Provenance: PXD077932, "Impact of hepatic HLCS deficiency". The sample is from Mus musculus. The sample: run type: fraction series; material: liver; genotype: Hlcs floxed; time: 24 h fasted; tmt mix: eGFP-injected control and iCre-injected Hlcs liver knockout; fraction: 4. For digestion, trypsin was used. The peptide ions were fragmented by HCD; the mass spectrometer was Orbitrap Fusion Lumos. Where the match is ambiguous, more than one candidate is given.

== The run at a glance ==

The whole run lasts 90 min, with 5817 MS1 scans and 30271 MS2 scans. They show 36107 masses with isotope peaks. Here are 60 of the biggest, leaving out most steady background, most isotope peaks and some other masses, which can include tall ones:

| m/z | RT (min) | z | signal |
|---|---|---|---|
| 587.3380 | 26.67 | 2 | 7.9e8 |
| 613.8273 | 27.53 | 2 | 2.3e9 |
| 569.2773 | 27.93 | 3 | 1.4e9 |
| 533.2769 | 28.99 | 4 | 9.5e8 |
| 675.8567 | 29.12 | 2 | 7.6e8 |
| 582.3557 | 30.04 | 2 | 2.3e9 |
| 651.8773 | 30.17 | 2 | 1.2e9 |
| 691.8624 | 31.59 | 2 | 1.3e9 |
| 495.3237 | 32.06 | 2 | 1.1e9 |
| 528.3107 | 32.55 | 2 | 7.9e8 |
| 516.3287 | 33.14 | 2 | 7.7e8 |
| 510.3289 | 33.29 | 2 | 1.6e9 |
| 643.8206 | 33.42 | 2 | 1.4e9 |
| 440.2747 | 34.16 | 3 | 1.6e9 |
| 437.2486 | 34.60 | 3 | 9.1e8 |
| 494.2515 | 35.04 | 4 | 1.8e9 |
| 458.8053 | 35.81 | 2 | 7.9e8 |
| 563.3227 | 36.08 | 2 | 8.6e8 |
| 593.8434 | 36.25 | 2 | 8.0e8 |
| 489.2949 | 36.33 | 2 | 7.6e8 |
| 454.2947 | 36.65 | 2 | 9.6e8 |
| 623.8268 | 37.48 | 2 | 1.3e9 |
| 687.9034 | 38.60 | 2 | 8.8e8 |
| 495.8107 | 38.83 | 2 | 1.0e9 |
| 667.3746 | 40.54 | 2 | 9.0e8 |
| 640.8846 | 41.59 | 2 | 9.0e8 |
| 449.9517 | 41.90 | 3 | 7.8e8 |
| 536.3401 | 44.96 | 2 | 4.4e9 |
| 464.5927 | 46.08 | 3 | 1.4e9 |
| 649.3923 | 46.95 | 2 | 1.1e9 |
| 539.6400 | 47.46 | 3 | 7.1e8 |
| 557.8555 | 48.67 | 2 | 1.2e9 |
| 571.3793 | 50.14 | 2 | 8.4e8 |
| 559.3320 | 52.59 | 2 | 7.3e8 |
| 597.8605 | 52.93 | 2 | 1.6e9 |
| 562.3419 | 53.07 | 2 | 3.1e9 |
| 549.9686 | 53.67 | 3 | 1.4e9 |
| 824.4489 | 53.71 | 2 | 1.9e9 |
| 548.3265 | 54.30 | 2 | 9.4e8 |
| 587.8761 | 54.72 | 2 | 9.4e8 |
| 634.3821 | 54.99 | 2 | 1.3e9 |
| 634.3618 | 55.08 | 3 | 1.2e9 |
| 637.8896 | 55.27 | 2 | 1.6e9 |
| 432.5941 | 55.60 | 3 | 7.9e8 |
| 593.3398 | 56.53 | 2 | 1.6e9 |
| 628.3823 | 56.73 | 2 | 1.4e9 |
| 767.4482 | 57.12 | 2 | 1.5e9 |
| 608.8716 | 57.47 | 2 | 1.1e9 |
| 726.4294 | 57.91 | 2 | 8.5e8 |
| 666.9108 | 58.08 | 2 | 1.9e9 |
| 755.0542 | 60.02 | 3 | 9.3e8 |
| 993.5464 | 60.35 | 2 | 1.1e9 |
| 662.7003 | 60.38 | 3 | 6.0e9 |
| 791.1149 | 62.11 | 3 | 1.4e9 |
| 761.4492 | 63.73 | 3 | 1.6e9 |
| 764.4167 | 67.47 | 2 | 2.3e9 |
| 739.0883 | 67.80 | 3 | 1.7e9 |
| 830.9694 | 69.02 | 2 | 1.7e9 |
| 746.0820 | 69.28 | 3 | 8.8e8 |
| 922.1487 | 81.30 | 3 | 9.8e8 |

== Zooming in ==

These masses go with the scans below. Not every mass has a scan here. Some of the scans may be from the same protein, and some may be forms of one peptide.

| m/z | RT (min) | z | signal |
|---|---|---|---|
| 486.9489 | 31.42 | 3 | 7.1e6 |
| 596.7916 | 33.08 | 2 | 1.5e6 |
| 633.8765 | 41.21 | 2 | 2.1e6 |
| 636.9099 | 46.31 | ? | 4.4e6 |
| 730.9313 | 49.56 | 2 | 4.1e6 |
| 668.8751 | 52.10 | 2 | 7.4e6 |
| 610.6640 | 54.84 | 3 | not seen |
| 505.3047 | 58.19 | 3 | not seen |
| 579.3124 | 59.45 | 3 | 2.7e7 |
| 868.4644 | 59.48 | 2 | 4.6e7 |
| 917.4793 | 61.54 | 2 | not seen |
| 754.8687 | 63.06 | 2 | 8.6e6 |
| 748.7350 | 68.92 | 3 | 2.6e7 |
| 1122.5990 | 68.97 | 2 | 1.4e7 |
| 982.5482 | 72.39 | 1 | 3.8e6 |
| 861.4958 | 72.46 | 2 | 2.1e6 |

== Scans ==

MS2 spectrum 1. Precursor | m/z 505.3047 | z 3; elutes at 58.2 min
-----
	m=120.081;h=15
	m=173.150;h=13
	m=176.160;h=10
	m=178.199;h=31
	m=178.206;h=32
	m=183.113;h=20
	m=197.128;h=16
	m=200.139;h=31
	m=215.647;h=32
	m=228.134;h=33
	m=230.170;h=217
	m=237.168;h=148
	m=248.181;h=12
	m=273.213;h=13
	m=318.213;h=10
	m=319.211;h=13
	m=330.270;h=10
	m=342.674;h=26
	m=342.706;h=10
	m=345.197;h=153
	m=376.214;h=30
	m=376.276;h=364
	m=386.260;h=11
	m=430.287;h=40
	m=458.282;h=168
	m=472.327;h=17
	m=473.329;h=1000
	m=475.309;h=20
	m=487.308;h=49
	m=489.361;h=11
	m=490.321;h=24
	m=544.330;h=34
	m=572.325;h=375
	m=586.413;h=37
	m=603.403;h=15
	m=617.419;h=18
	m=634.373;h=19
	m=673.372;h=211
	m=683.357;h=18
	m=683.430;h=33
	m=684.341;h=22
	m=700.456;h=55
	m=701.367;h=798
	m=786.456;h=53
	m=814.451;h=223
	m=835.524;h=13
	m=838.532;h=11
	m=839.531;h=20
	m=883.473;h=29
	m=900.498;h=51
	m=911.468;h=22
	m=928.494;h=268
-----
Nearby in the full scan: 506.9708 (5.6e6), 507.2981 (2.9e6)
Interpreted peaks:
| m/z | ion |
|---|---|
| 200.139 | internal IN-28 |
| 228.134 | internal IN |
| 230.170 | cleaved tag |
| 237.168 | y2^2 |
| 345.197 | b1 |
| 376.276 | y1 |
| 430.287 | a2 |
| 458.282 | b2 |
| 473.329 | y2 |
| 544.330 | a3 |
| 572.325 | b3 |
| 586.413 | y3 |
| 673.372 | a4 |
| 683.357 | b4-18 |
| 683.430 | y4-17 |
| 684.341 | b4-17 |
| 700.456 | y4 |
| 701.367 | b4 |
| 786.456 | a5 |
| 814.451 | b5 |
| 900.498 | a6 |
| 911.468 | b6-17 |
| 928.494 | b6 |
Matches:
* [+229.1629]-DINELNLPK[+229.1629] (99%)
From: NEDD8-conjugating enzyme Ubc12 (Ube2m, P61082)

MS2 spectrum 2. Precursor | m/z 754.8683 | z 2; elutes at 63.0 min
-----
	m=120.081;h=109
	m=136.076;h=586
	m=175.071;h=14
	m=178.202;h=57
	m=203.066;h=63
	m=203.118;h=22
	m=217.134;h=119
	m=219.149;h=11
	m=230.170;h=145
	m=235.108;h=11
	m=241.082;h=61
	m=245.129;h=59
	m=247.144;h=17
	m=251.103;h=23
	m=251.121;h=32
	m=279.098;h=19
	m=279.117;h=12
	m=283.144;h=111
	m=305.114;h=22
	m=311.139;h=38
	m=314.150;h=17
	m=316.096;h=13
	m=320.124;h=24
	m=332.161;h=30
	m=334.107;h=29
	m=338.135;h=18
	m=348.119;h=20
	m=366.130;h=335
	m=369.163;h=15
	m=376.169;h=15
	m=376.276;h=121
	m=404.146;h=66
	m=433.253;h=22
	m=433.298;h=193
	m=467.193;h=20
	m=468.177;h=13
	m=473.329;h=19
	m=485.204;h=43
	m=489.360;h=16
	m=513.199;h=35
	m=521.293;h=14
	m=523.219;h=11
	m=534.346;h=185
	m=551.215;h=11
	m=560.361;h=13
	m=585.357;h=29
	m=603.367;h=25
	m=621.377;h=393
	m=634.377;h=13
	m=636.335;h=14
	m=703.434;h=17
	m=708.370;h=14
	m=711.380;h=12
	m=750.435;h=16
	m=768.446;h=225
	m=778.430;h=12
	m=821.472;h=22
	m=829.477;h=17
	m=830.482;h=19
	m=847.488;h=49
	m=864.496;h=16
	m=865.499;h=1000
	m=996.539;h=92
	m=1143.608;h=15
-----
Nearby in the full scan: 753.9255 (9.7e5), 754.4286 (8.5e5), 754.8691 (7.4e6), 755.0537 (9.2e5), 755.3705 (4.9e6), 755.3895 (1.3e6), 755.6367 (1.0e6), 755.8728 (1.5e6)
Interpreted peaks:
| m/z | ion |
|---|---|
| 120.081 | immonium F |
| 136.076 | immonium Y |
| 175.071 | a2 |
| 203.066 | b2 |
| 217.134 | internal PF-28 |
| 230.170 | cleaved tag |
| 235.108 | internal FS |
| 245.129 | internal PF |
| 251.103 | internal DY-28 |
| 251.121 | internal FM-28 |
| 279.098 | internal DY |
| 279.117 | internal FM |
| 283.144 | internal YF-28 |
| 311.139 | internal YF |
| 314.150 | internal PFS-18 |
| 332.161 | internal PFS |
| 338.135 | a3 |
| 348.119 | b3-18 |
| 366.130 | b3 |
| 376.169 | internal FMP |
| 376.276 | y1 |
| 433.253 | y6^2 |
| 433.298 | y2 |
| 485.204 | a4 |
| 513.199 | b4 |
| 534.346 | y3 |
| 603.367 | y4-18 |
| 621.377 | y4 |
| 750.435 | y5-18 |
| 768.446 | y5 |
| 847.488 | y6-18 |
| 865.499 | y6 |
| 996.539 | y7 |
| 1143.608 | y8 |
Matches:
* SDYFMPFSTGK[+229.1629] (99%)
From: Cytochrome P450 2C54 (Cyp2c54, Q6XVG2) (or a close relative)

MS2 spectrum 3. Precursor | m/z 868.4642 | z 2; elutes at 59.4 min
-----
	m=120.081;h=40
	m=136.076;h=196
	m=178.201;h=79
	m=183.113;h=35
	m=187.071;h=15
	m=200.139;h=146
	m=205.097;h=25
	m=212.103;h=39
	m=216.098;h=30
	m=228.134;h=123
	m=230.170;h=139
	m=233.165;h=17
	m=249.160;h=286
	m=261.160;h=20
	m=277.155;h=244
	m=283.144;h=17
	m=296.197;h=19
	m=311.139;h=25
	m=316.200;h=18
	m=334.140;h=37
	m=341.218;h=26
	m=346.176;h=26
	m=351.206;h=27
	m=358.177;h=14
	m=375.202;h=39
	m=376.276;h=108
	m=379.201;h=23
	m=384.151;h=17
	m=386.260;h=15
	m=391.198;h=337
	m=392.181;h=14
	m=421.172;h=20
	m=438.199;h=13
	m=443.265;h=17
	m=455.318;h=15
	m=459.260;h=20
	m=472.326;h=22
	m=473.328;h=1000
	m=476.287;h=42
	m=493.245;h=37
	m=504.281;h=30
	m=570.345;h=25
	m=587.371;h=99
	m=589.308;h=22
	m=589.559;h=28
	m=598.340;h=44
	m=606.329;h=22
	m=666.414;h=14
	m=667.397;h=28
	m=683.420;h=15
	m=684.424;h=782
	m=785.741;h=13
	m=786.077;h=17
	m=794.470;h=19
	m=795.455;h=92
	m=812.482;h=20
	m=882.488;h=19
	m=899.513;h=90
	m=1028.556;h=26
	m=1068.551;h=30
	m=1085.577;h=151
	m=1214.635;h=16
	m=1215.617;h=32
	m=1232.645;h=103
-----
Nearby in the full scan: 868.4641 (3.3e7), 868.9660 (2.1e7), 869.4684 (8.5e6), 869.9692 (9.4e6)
Interpreted peaks:
| m/z | ion |
|---|---|
| 120.081 | immonium F |
| 136.076 | immonium Y |
| 187.071 | internal GE |
| 200.139 | internal LN-28 |
| 205.097 | internal FG |
| 212.103 | internal PN |
| 216.098 | internal SQ |
| 228.134 | internal LN |
| 230.170 | cleaved tag |
| 233.165 | internal IF-28 |
| 249.160 | a2 |
| 261.160 | internal IF |
| 277.155 | b2 |
| 334.140 | internal FGE |
| 341.218 | internal LNI |
| 375.202 | internal NIF |
| 376.276 | y1 |
| 391.198 | b3 |
| 421.172 | internal FGES |
| 455.318 | y2-18 |
| 473.328 | y2 |
| 476.287 | a4 |
| 504.281 | b4 |
| 570.345 | y3-17 |
| 587.371 | y3 |
| 666.414 | y4-18 |
| 667.397 | y4-17 |
| 684.424 | y4 |
| 795.455 | y5-17 |
| 812.482 | y5 |
| 882.488 | y6-17 |
| 899.513 | y6 |
| 1028.556 | y7 |
| 1068.551 | y8-17 |
| 1085.577 | y8 |
| 1214.635 | y9-18 |
| 1215.617 | y9-17 |
| 1232.645 | y9 |
Matches:
* YLNIFGESQPNPK[+229.1629] (99%)
From: Electrogenic aspartate/glutamate antiporter SLC25A13, mitochondrial (Slc25a13, Q9QXX4)

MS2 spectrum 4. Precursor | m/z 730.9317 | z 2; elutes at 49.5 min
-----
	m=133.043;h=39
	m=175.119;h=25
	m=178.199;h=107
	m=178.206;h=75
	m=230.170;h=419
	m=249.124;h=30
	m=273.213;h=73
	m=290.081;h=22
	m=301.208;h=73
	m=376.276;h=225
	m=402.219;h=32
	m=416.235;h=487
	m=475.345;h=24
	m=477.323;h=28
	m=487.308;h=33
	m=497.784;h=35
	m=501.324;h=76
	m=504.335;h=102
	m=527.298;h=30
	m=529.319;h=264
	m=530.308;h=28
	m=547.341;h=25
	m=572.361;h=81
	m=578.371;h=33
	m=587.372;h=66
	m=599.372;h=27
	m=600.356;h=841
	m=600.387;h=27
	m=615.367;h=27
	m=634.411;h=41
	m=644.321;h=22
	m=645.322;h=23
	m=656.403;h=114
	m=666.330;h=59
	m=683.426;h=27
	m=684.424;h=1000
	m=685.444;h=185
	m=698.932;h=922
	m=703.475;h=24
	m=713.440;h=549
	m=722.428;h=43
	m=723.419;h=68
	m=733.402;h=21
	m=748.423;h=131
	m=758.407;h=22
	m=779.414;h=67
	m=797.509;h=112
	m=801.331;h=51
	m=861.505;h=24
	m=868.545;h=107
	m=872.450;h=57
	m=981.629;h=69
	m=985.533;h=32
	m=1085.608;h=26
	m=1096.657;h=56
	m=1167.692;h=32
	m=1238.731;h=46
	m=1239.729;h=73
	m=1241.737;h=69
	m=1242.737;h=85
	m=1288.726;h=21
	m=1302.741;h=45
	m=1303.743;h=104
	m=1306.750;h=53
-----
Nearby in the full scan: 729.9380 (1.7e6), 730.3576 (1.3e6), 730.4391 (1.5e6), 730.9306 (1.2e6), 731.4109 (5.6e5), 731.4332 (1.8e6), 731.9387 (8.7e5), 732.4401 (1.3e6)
Interpreted peaks:
| m/z | ion |
|---|---|
| 230.170 | cleaved tag |
| 273.213 | a1 |
| 301.208 | b1 |
| 376.276 | y1 |
| 416.235 | b2 |
| 487.308 | y2-17 |
| 501.324 | a3 |
| 504.335 | y2 |
| 529.319 | b3 |
| 572.361 | a4 |
| 587.372 | y3-64 |
| 600.356 | b4 |
| 684.424 | y4-64 |
| 685.444 | a5 |
| 698.932 | p-64^2 |
| 713.440 | b5 |
| 748.423 | y4 |
| 797.509 | y5-64 |
| 861.505 | y5 |
| 868.545 | y6-64 |
| 981.629 | y7-64 |
| 1096.657 | y8-64 |
Matches:
* [+229.1629]-ADIAIPM[+15.9949]QK[+229.1629] (99%)
From: Hepcidin-2 (Hamp2, Q80T19) (or a close relative)

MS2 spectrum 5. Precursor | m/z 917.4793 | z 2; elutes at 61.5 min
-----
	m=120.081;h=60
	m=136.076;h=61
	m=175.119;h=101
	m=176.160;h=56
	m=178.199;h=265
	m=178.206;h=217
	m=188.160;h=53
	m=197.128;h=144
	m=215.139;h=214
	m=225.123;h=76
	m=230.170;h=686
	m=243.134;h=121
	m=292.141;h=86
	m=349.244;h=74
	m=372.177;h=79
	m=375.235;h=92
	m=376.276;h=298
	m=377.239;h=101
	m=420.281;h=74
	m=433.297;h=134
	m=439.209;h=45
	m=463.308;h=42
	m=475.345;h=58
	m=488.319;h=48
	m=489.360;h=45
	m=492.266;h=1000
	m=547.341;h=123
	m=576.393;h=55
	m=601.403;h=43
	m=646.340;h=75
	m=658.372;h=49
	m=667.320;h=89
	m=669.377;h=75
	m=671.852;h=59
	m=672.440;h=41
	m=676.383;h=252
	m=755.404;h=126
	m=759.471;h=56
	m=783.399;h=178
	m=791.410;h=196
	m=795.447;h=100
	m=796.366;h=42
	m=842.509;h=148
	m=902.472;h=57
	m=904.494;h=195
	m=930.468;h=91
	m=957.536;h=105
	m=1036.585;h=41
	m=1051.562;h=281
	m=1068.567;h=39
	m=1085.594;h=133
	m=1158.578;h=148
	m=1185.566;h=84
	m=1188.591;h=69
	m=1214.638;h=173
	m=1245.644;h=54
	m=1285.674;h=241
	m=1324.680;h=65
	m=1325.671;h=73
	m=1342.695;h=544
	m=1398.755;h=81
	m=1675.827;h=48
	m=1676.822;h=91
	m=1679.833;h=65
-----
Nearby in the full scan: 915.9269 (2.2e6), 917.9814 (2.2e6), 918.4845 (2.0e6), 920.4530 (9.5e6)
Interpreted peaks:
| m/z | ion |
|---|---|
| 120.081 | immonium F |
| 230.170 | cleaved tag |
| 292.141 | internal PGH |
| 349.244 | a1 |
| 376.276 | y1 |
| 377.239 | b1 |
| 433.297 | y2 |
| 439.209 | internal PGHF |
| 492.266 | b2 |
| 547.341 | y3 |
| 646.340 | b4 |
| 658.372 | y4-18 |
| 667.320 | internal PGHFLD |
| 671.852 | y10^2 |
| 676.383 | y4 |
| 755.404 | a5 |
| 783.399 | b5 |
| 791.410 | y5 |
| 902.472 | a6 |
| 904.494 | y6 |
| 930.468 | b6 |
| 1051.562 | y7 |
| 1158.578 | b8 |
| 1245.644 | y9 |
| 1324.680 | y10-18 |
| 1325.671 | y10-17 |
| 1342.695 | y10 |
Matches:
* [+229.1629]-FDPGHFLDENGK[+229.1629] (99%)
From: Cytochrome P450 2C54 (Cyp2c54, Q6XVG2) (or a close relative)

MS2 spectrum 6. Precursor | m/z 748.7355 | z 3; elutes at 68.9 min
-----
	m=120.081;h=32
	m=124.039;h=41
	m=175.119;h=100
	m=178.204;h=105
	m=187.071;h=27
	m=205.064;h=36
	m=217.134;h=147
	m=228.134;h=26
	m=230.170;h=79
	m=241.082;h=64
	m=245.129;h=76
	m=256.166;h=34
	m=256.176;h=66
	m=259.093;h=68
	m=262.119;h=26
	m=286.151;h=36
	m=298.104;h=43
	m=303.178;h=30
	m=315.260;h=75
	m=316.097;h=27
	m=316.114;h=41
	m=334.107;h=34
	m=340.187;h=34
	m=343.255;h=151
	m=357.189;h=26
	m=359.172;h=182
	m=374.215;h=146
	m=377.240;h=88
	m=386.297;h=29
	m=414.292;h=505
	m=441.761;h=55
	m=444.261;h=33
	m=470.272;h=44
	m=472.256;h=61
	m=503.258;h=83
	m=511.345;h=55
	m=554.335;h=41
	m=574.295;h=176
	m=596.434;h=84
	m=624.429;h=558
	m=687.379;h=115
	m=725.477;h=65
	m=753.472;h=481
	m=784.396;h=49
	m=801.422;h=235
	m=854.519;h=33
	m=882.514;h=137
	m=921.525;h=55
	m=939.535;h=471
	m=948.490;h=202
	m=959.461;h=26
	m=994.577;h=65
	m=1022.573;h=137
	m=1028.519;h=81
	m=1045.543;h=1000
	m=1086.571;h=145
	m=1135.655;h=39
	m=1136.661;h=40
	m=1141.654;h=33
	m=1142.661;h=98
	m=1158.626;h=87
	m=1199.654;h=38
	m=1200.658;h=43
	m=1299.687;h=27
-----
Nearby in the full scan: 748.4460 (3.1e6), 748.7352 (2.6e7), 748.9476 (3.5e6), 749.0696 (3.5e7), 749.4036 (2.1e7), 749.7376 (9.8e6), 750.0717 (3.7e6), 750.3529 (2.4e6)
Interpreted peaks:
| m/z | ion |
|---|---|
| 120.081 | immonium F |
| 175.119 | y1 |
| 187.071 | internal EG |
| 205.064 | internal GM[+15.9949] |
| 217.134 | internal PF-28 |
| 228.134 | internal NL |
| 230.170 | cleaved tag |
| 241.082 | internal EE-18 |
| 245.129 | internal PF |
| 259.093 | internal EE |
| 262.119 | internal FN |
| 286.151 | y2-17 |
| 298.104 | internal EEG-18 |
| 303.178 | y2 |
| 315.260 | a1 |
| 316.097 | internal EGM[+15.9949]-18 |
| 316.114 | internal EEG |
| 334.107 | internal EGM[+15.9949] |
| 340.187 | internal PLE |
| 343.255 | b1 |
| 357.189 | y3-17 |
| 359.172 | internal PFN |
| 374.215 | y3 |
| 386.297 | a2 |
| 414.292 | b2 |
| 472.256 | internal LPFN |
| 503.258 | y4 |
| 511.345 | b3 |
| 574.295 | y5 |
| 596.434 | a4 |
| 624.429 | b4 |
| 687.379 | y6 |
| 725.477 | a5 |
| 753.472 | b5 |
| 784.396 | y7-17 |
| 801.422 | y7 |
| 854.519 | a6 |
| 882.514 | b6 |
| 921.525 | b7-18 |
| 939.535 | b7 |
| 948.490 | y8 |
| 1022.573 | b8-64 |
| 1028.519 | y9-17 |
| 1045.543 | y9 |
| 1086.571 | b8 |
| 1135.655 | b9-64 |
| 1136.661 | b9-64+i |
| 1158.626 | y10 |
| 1199.654 | b9 |
| 1200.658 | b9+i |
Matches:
* [+229.1629]-IAPLEEGM[+15.9949]LPFNLAEAQR (99%)
From: Electrogenic aspartate/glutamate antiporter SLC25A13, mitochondrial (Slc25a13, Q9QXX4)

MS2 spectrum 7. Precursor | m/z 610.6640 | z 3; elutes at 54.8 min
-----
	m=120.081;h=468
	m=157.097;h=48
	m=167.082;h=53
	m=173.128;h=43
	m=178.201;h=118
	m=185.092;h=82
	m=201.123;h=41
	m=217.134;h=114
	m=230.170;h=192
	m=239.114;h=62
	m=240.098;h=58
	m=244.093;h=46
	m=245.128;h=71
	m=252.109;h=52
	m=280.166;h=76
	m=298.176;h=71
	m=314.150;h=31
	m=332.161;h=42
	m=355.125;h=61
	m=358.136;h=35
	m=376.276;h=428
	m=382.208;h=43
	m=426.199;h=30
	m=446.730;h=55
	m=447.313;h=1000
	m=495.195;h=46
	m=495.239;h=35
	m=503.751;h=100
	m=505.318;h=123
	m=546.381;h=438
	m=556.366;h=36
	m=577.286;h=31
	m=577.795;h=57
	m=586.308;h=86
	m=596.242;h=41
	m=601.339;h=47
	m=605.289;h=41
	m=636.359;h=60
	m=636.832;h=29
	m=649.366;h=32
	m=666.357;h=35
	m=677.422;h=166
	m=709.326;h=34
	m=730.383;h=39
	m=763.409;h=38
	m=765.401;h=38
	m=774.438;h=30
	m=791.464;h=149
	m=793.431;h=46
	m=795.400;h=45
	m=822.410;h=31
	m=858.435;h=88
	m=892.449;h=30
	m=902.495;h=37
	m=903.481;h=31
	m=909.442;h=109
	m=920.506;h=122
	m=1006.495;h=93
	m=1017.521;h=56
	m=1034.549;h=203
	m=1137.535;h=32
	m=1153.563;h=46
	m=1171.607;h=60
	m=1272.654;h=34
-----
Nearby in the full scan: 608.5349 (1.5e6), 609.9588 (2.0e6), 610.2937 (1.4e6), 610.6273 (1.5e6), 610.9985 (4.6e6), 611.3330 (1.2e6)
Interpreted peaks:
| m/z | ion |
|---|---|
| 120.081 | immonium F |
| 157.097 | internal PS-28 |
| 167.082 | internal PS-18 |
| 173.128 | internal SL-28 |
| 185.092 | internal PS |
| 201.123 | internal SL |
| 217.134 | a2 |
| 230.170 | cleaved tag |
| 239.114 | internal TH |
| 244.093 | internal NE |
| 245.128 | b2 |
| 252.109 | internal HN |
| 280.166 | internal PSL-18 |
| 298.176 | internal PSL |
| 314.150 | b3-18 |
| 332.161 | b3 |
| 358.136 | internal NEN |
| 376.276 | y1 |
| 447.313 | y2 |
| 495.195 | internal HNEN |
| 546.381 | y3 |
| 577.286 | b10^2 |
| 577.795 | y8-17^2 |
| 586.308 | y8^2 |
| 636.832 | y9^2 |
| 649.366 | internal PSLLTH |
| 677.422 | y4 |
| 774.438 | y5-17 |
| 791.464 | y5 |
| 793.431 | y12^2 |
| 902.495 | y6-18 |
| 903.481 | y6-17 |
| 920.506 | y6 |
| 1017.521 | y7-17 |
| 1034.549 | y7 |
| 1153.563 | b10 |
| 1171.607 | y8 |
| 1272.654 | y9 |
Matches:
* FPSLLTHNENMVAK[+229.1629] (99%)
From: Large ribosomal subunit protein uL1 (Rpl10a, P53026)

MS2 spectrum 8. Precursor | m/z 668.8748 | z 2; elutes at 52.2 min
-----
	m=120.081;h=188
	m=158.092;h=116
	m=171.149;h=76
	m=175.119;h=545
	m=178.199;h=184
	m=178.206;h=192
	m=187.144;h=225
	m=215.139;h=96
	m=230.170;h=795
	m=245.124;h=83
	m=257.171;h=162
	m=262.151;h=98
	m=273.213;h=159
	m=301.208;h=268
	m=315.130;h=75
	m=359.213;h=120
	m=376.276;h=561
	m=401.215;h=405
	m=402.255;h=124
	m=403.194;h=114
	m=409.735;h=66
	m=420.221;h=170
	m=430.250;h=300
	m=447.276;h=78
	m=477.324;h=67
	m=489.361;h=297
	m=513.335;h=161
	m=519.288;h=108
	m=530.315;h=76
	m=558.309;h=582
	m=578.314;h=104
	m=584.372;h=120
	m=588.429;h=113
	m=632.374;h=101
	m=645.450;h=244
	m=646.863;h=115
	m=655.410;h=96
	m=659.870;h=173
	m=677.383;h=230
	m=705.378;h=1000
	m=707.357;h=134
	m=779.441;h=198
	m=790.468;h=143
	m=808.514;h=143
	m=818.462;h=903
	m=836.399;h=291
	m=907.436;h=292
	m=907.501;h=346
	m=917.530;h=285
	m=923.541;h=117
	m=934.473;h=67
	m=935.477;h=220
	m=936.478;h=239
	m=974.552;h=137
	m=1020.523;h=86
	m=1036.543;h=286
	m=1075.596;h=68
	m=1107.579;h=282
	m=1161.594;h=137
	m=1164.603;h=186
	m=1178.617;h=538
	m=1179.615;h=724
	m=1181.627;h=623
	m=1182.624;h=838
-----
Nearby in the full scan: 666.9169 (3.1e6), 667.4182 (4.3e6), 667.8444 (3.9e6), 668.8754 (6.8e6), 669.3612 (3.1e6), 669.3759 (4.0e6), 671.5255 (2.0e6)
Interpreted peaks:
| m/z | ion |
|---|---|
| 120.081 | immonium F |
| 158.092 | y1-17 |
| 175.119 | y1 |
| 230.170 | cleaved tag |
| 245.124 | y2-17 |
| 262.151 | y2 |
| 273.213 | a1 |
| 301.208 | b1 |
| 402.255 | a2 |
| 403.194 | y4-17 |
| 420.221 | y4 |
| 430.250 | b2 |
| 519.288 | y5 |
| 530.315 | a3 |
| 558.309 | b3 |
| 632.374 | y6 |
| 659.870 | p-18^2 |
| 677.383 | a4 |
| 705.378 | b4 |
| 779.441 | y7 |
| 790.468 | a5 |
| 818.462 | b5 |
| 907.501 | y8 |
| 917.530 | b6 |
| 974.552 | b7 |
| 1036.543 | y9 |
| 1075.596 | b8 |
Matches:
* [+229.1629]-AEQFLVGTSR (99%)
From: Echinoderm microtubule-associated protein-like 4 (Eml4, Q3UMY5)

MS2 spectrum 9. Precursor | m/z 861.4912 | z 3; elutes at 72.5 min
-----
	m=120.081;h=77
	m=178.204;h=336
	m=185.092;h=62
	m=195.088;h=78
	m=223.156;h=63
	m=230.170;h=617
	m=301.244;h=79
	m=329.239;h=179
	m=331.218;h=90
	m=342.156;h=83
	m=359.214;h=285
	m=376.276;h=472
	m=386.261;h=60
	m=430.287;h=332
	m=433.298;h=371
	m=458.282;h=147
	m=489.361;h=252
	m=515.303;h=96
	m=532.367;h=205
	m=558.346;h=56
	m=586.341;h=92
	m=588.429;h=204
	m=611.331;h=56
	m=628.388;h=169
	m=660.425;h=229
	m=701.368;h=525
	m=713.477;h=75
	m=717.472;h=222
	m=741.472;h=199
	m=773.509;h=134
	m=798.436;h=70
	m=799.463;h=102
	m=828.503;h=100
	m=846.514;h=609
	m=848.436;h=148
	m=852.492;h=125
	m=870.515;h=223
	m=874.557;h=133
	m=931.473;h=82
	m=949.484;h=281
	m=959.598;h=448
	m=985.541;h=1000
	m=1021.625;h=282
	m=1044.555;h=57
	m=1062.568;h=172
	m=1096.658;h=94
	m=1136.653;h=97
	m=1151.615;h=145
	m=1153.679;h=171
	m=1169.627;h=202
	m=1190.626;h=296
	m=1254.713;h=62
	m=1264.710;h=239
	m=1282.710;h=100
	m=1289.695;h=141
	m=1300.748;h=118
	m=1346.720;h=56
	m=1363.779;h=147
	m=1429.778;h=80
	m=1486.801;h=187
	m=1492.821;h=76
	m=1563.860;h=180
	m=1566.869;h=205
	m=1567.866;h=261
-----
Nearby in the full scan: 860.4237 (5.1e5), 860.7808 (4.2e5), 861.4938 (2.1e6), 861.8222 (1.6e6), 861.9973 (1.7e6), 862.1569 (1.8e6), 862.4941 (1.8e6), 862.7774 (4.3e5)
Interpreted peaks:
| m/z | ion |
|---|---|
| 120.081 | immonium F |
| 185.092 | internal PS |
| 195.088 | internal GH |
| 230.170 | cleaved tag |
| 301.244 | a1 |
| 329.239 | b1 |
| 342.156 | internal FGH |
| 376.276 | y1 |
| 430.287 | b2 |
| 489.361 | y2 |
| 588.429 | y3 |
| 628.388 | b4 |
| 713.477 | a5 |
| 717.472 | y4 |
| 741.472 | b5 |
| 799.463 | y12^2 |
| 828.503 | y5-18 |
| 846.514 | y5 |
| 870.515 | b6 |
| 959.598 | y6 |
| 985.541 | b7 |
| 1096.658 | y7 |
| 1136.653 | y8-17 |
| 1151.615 | b9-18 |
| 1153.679 | y8 |
| 1169.627 | b9 |
| 1254.713 | a10 |
| 1264.710 | b10-18 |
| 1282.710 | b10 |
| 1300.748 | y9 |
| 1429.778 | b11 |
| 1486.801 | b12 |
Matches:
* [+229.1629]-VTPTIEDPSIFGHIEEVLK[+229.1629] (99%)
From: Acyl-CoA synthetase short-chain family member 3, mitochondrial (Acss3, Q14DH7)
Probable second peptide in the scan: [+229.1629]-EVGADFTIQVGK[+229.1629] [z=2] - y2 433.298, b2 458.282, b3 515.303, y3 532.367, b4 586.341, y4 660.425, b5 701.368, y5 773.509, b6 848.436, y6 874.557, b7 949.484, y7 1021.625, b8 1062.568, b9 1190.626, b10 1289.695, b11 1346.720, y11 1363.779

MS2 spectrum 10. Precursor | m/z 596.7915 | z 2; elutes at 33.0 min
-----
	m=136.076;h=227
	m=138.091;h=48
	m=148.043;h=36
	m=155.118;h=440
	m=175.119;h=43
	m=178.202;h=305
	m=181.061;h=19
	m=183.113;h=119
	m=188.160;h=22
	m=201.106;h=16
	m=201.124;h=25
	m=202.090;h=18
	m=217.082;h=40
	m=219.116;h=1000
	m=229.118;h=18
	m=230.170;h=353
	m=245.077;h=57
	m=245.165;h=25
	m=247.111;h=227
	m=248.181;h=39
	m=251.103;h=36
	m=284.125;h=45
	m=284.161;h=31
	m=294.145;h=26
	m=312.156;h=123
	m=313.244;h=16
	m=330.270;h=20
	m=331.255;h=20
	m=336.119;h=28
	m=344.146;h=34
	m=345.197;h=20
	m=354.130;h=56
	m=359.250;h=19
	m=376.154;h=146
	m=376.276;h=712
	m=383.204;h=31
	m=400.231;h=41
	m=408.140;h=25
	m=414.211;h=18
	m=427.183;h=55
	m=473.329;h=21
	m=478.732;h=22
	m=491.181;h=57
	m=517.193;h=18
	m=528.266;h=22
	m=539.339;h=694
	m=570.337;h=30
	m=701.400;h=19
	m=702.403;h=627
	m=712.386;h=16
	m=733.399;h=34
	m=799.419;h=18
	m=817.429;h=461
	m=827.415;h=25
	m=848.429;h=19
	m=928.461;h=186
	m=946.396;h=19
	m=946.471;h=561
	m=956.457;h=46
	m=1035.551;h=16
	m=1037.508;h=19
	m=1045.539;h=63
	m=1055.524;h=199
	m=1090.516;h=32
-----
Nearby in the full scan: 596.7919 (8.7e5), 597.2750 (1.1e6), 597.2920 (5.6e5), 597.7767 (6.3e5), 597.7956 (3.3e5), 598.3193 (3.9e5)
Interpreted peaks:
| m/z | ion |
|---|---|
| 136.076 | immonium Y |
| 183.113 | b2-64 |
| 201.124 | internal VE-28 |
| 217.082 | internal ED-28 |
| 219.116 | a2 |
| 229.118 | internal VE |
| 230.170 | cleaved tag |
| 245.077 | internal ED |
| 247.111 | b2 |
| 312.156 | b3-64 |
| 344.146 | internal VED |
| 359.250 | y1-17 |
| 376.154 | b3 |
| 376.276 | y1 |
| 408.140 | internal EDY |
| 427.183 | b4-64 |
| 491.181 | b4 |
| 539.339 | y2 |
| 702.403 | y3 |
| 799.419 | y4-18 |
| 817.429 | y4 |
| 928.461 | y5-18 |
| 946.471 | y5 |
| 1045.539 | y6 |
Matches:
* M[+15.9949]VEDYYK[+229.1629] (99%)
From: Plexin-B2 (Plxnb2, B2RXS4)

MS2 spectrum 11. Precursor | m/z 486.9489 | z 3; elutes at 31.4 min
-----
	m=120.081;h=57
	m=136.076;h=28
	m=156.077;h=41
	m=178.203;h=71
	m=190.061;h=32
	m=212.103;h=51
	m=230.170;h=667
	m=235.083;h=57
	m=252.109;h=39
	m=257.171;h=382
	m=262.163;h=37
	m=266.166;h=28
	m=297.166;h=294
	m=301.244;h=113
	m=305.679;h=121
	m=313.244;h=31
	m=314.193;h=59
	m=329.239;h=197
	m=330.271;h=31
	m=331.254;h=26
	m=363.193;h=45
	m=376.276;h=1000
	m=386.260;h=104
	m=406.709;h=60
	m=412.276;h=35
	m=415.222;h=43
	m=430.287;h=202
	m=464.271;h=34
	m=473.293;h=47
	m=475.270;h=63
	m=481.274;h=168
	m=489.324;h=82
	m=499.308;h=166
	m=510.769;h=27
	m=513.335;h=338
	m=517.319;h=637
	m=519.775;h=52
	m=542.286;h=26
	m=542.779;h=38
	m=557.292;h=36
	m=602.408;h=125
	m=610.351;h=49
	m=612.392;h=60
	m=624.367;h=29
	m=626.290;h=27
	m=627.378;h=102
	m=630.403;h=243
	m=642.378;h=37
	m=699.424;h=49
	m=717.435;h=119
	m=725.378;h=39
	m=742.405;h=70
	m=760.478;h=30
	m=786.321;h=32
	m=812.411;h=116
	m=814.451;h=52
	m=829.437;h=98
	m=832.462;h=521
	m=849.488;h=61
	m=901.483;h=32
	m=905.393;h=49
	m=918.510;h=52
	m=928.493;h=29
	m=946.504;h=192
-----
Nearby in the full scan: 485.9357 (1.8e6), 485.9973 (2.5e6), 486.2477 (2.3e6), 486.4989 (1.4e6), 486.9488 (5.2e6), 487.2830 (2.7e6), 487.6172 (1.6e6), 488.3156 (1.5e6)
Interpreted peaks:
| m/z | ion |
|---|---|
| 230.170 | cleaved tag |
| 252.109 | internal NH |
| 257.171 | y2^2 |
| 301.244 | a1 |
| 305.679 | y3-17^2 |
| 314.193 | y3^2 |
| 329.239 | b1 |
| 363.193 | y4-17^2 |
| 376.276 | y1 |
| 406.709 | y5-17^2 |
| 412.276 | b2-18 |
| 415.222 | y5^2 |
| 430.287 | b2 |
| 481.274 | p-17^3 |
| 489.324 | a3 |
| 499.308 | b3-18 |
| 513.335 | y2 |
| 517.319 | b3 |
| 542.286 | b8^2 |
| 557.292 | y8-17^2 |
| 602.408 | a4 |
| 610.351 | y3-17 |
| 612.392 | b4-18 |
| 627.378 | y3 |
| 630.403 | b4 |
| 699.424 | b5-18 |
| 717.435 | b5 |
| 725.378 | y4-17 |
| 742.405 | y4 |
| 812.411 | y5-17 |
| 814.451 | b6-18 |
| 829.437 | y5 |
| 832.462 | b6 |
| 918.510 | a7 |
| 928.493 | b7-18 |
| 946.504 | b7 |
Matches:
* [+229.1629]-VTSLSDNHK[+229.1629] (99%)
From: m-AAA protease-interacting protein 1, mitochondrial (Maip1, Q8BHE8)

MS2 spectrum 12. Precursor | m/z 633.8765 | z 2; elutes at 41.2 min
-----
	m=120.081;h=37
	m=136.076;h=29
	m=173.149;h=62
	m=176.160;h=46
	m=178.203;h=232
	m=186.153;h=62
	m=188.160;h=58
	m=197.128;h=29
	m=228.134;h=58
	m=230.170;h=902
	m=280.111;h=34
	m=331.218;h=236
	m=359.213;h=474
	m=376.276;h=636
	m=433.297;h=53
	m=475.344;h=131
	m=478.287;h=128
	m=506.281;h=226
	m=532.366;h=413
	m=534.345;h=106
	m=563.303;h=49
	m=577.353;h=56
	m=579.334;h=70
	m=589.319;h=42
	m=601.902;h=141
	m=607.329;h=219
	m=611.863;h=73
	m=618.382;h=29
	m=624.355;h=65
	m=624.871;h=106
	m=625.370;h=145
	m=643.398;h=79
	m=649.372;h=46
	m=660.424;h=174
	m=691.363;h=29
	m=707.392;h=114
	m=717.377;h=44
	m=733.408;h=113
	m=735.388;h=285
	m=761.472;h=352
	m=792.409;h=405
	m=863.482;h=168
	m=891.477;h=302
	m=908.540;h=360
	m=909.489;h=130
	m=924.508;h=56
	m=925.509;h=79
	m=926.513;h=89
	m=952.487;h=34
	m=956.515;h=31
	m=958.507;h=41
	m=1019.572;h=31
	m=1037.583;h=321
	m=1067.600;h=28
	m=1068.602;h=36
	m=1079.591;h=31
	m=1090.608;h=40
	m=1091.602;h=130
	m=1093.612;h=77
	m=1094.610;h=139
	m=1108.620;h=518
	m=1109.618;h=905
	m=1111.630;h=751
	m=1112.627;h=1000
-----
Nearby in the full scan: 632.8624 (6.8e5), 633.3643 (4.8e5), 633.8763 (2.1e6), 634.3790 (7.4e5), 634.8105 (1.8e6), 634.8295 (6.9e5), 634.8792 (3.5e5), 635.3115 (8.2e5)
Interpreted peaks:
| m/z | ion |
|---|---|
| 120.081 | immonium F |
| 230.170 | cleaved tag |
| 331.218 | a1 |
| 359.213 | b1 |
| 376.276 | y1 |
| 475.344 | y2 |
| 478.287 | a2 |
| 506.281 | b2 |
| 532.366 | y3 |
| 579.334 | a3 |
| 589.319 | b3-18 |
| 607.329 | b3 |
| 624.871 | p-18^2 |
| 625.370 | p-17^2 |
| 643.398 | y4-17 |
| 660.424 | y4 |
| 707.392 | a4 |
| 717.377 | b4-18 |
| 735.388 | b4 |
| 761.472 | y5 |
| 792.409 | b5 |
| 863.482 | a6 |
| 891.477 | b6 |
| 908.540 | y6 |
Matches:
* [+229.1629]-EFTQGVK[+229.1629] (99%)
From: m-AAA protease-interacting protein 1, mitochondrial (Maip1, Q8BHE8)

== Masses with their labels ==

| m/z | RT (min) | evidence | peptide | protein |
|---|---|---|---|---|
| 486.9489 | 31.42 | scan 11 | [+229.1629]-VTSLSDNHK[+229.1629] | Maip1 |
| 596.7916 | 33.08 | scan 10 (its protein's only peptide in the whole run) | M[+15.9949]VEDYYK[+229.1629] | Plxnb2 (rests on one peptide) |
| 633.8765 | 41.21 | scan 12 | [+229.1629]-EFTQGVK[+229.1629] | Maip1 |
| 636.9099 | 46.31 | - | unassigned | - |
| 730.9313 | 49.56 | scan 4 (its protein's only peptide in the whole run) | [+229.1629]-ADIAIPM[+15.9949]QK[+229.1629] | Hamp2 (or a close relative) (rests on one peptide) |
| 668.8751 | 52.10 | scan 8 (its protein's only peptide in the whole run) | [+229.1629]-AEQFLVGTSR | Eml4 (rests on one peptide) |
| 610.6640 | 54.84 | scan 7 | FPSLLTHNENMVAK[+229.1629] | Rpl10a |
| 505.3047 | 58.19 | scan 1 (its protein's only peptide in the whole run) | [+229.1629]-DINELNLPK[+229.1629] | Ube2m (rests on one peptide) |
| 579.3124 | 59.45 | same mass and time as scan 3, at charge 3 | YLNIFGESQPNPK[+229.1629] | Slc25a13 |
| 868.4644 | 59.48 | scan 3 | YLNIFGESQPNPK[+229.1629] | Slc25a13 |
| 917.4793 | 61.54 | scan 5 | [+229.1629]-FDPGHFLDENGK[+229.1629] | Cyp2c54 (or a close relative) |
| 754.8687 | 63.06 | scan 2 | SDYFMPFSTGK[+229.1629] | Cyp2c54 (or a close relative) |
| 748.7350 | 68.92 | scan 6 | [+229.1629]-IAPLEEGM[+15.9949]LPFNLAEAQR | Slc25a13 |
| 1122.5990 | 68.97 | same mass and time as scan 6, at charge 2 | [+229.1629]-IAPLEEGM[+15.9949]LPFNLAEAQR | Slc25a13 |
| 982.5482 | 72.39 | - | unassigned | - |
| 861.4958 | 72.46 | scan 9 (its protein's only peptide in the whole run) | [+229.1629]-VTPTIEDPSIFGHIEEVLK[+229.1629] | Acss3 (rests on one peptide) |

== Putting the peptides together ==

- Scans 2 and 5: 2 peptides of Cytochrome P450 2C54 (Cyp2c54, Q6XVG2). These scans cover residues 407-418 and 422-432 of its 490 residues. Each could also come from a close relative.
- Scans 3 and 6: 2 peptides of Electrogenic aspartate/glutamate antiporter SLC25A13, mitochondrial (Slc25a13, Q9QXX4). These scans cover residues 44-56 and 293-310 of its 676 residues.
- Scans 11 and 12: 2 peptides of m-AAA protease-interacting protein 1, mitochondrial (Maip1, Q8BHE8). These scans cover residues 183-191 and 270-276 of its 291 residues.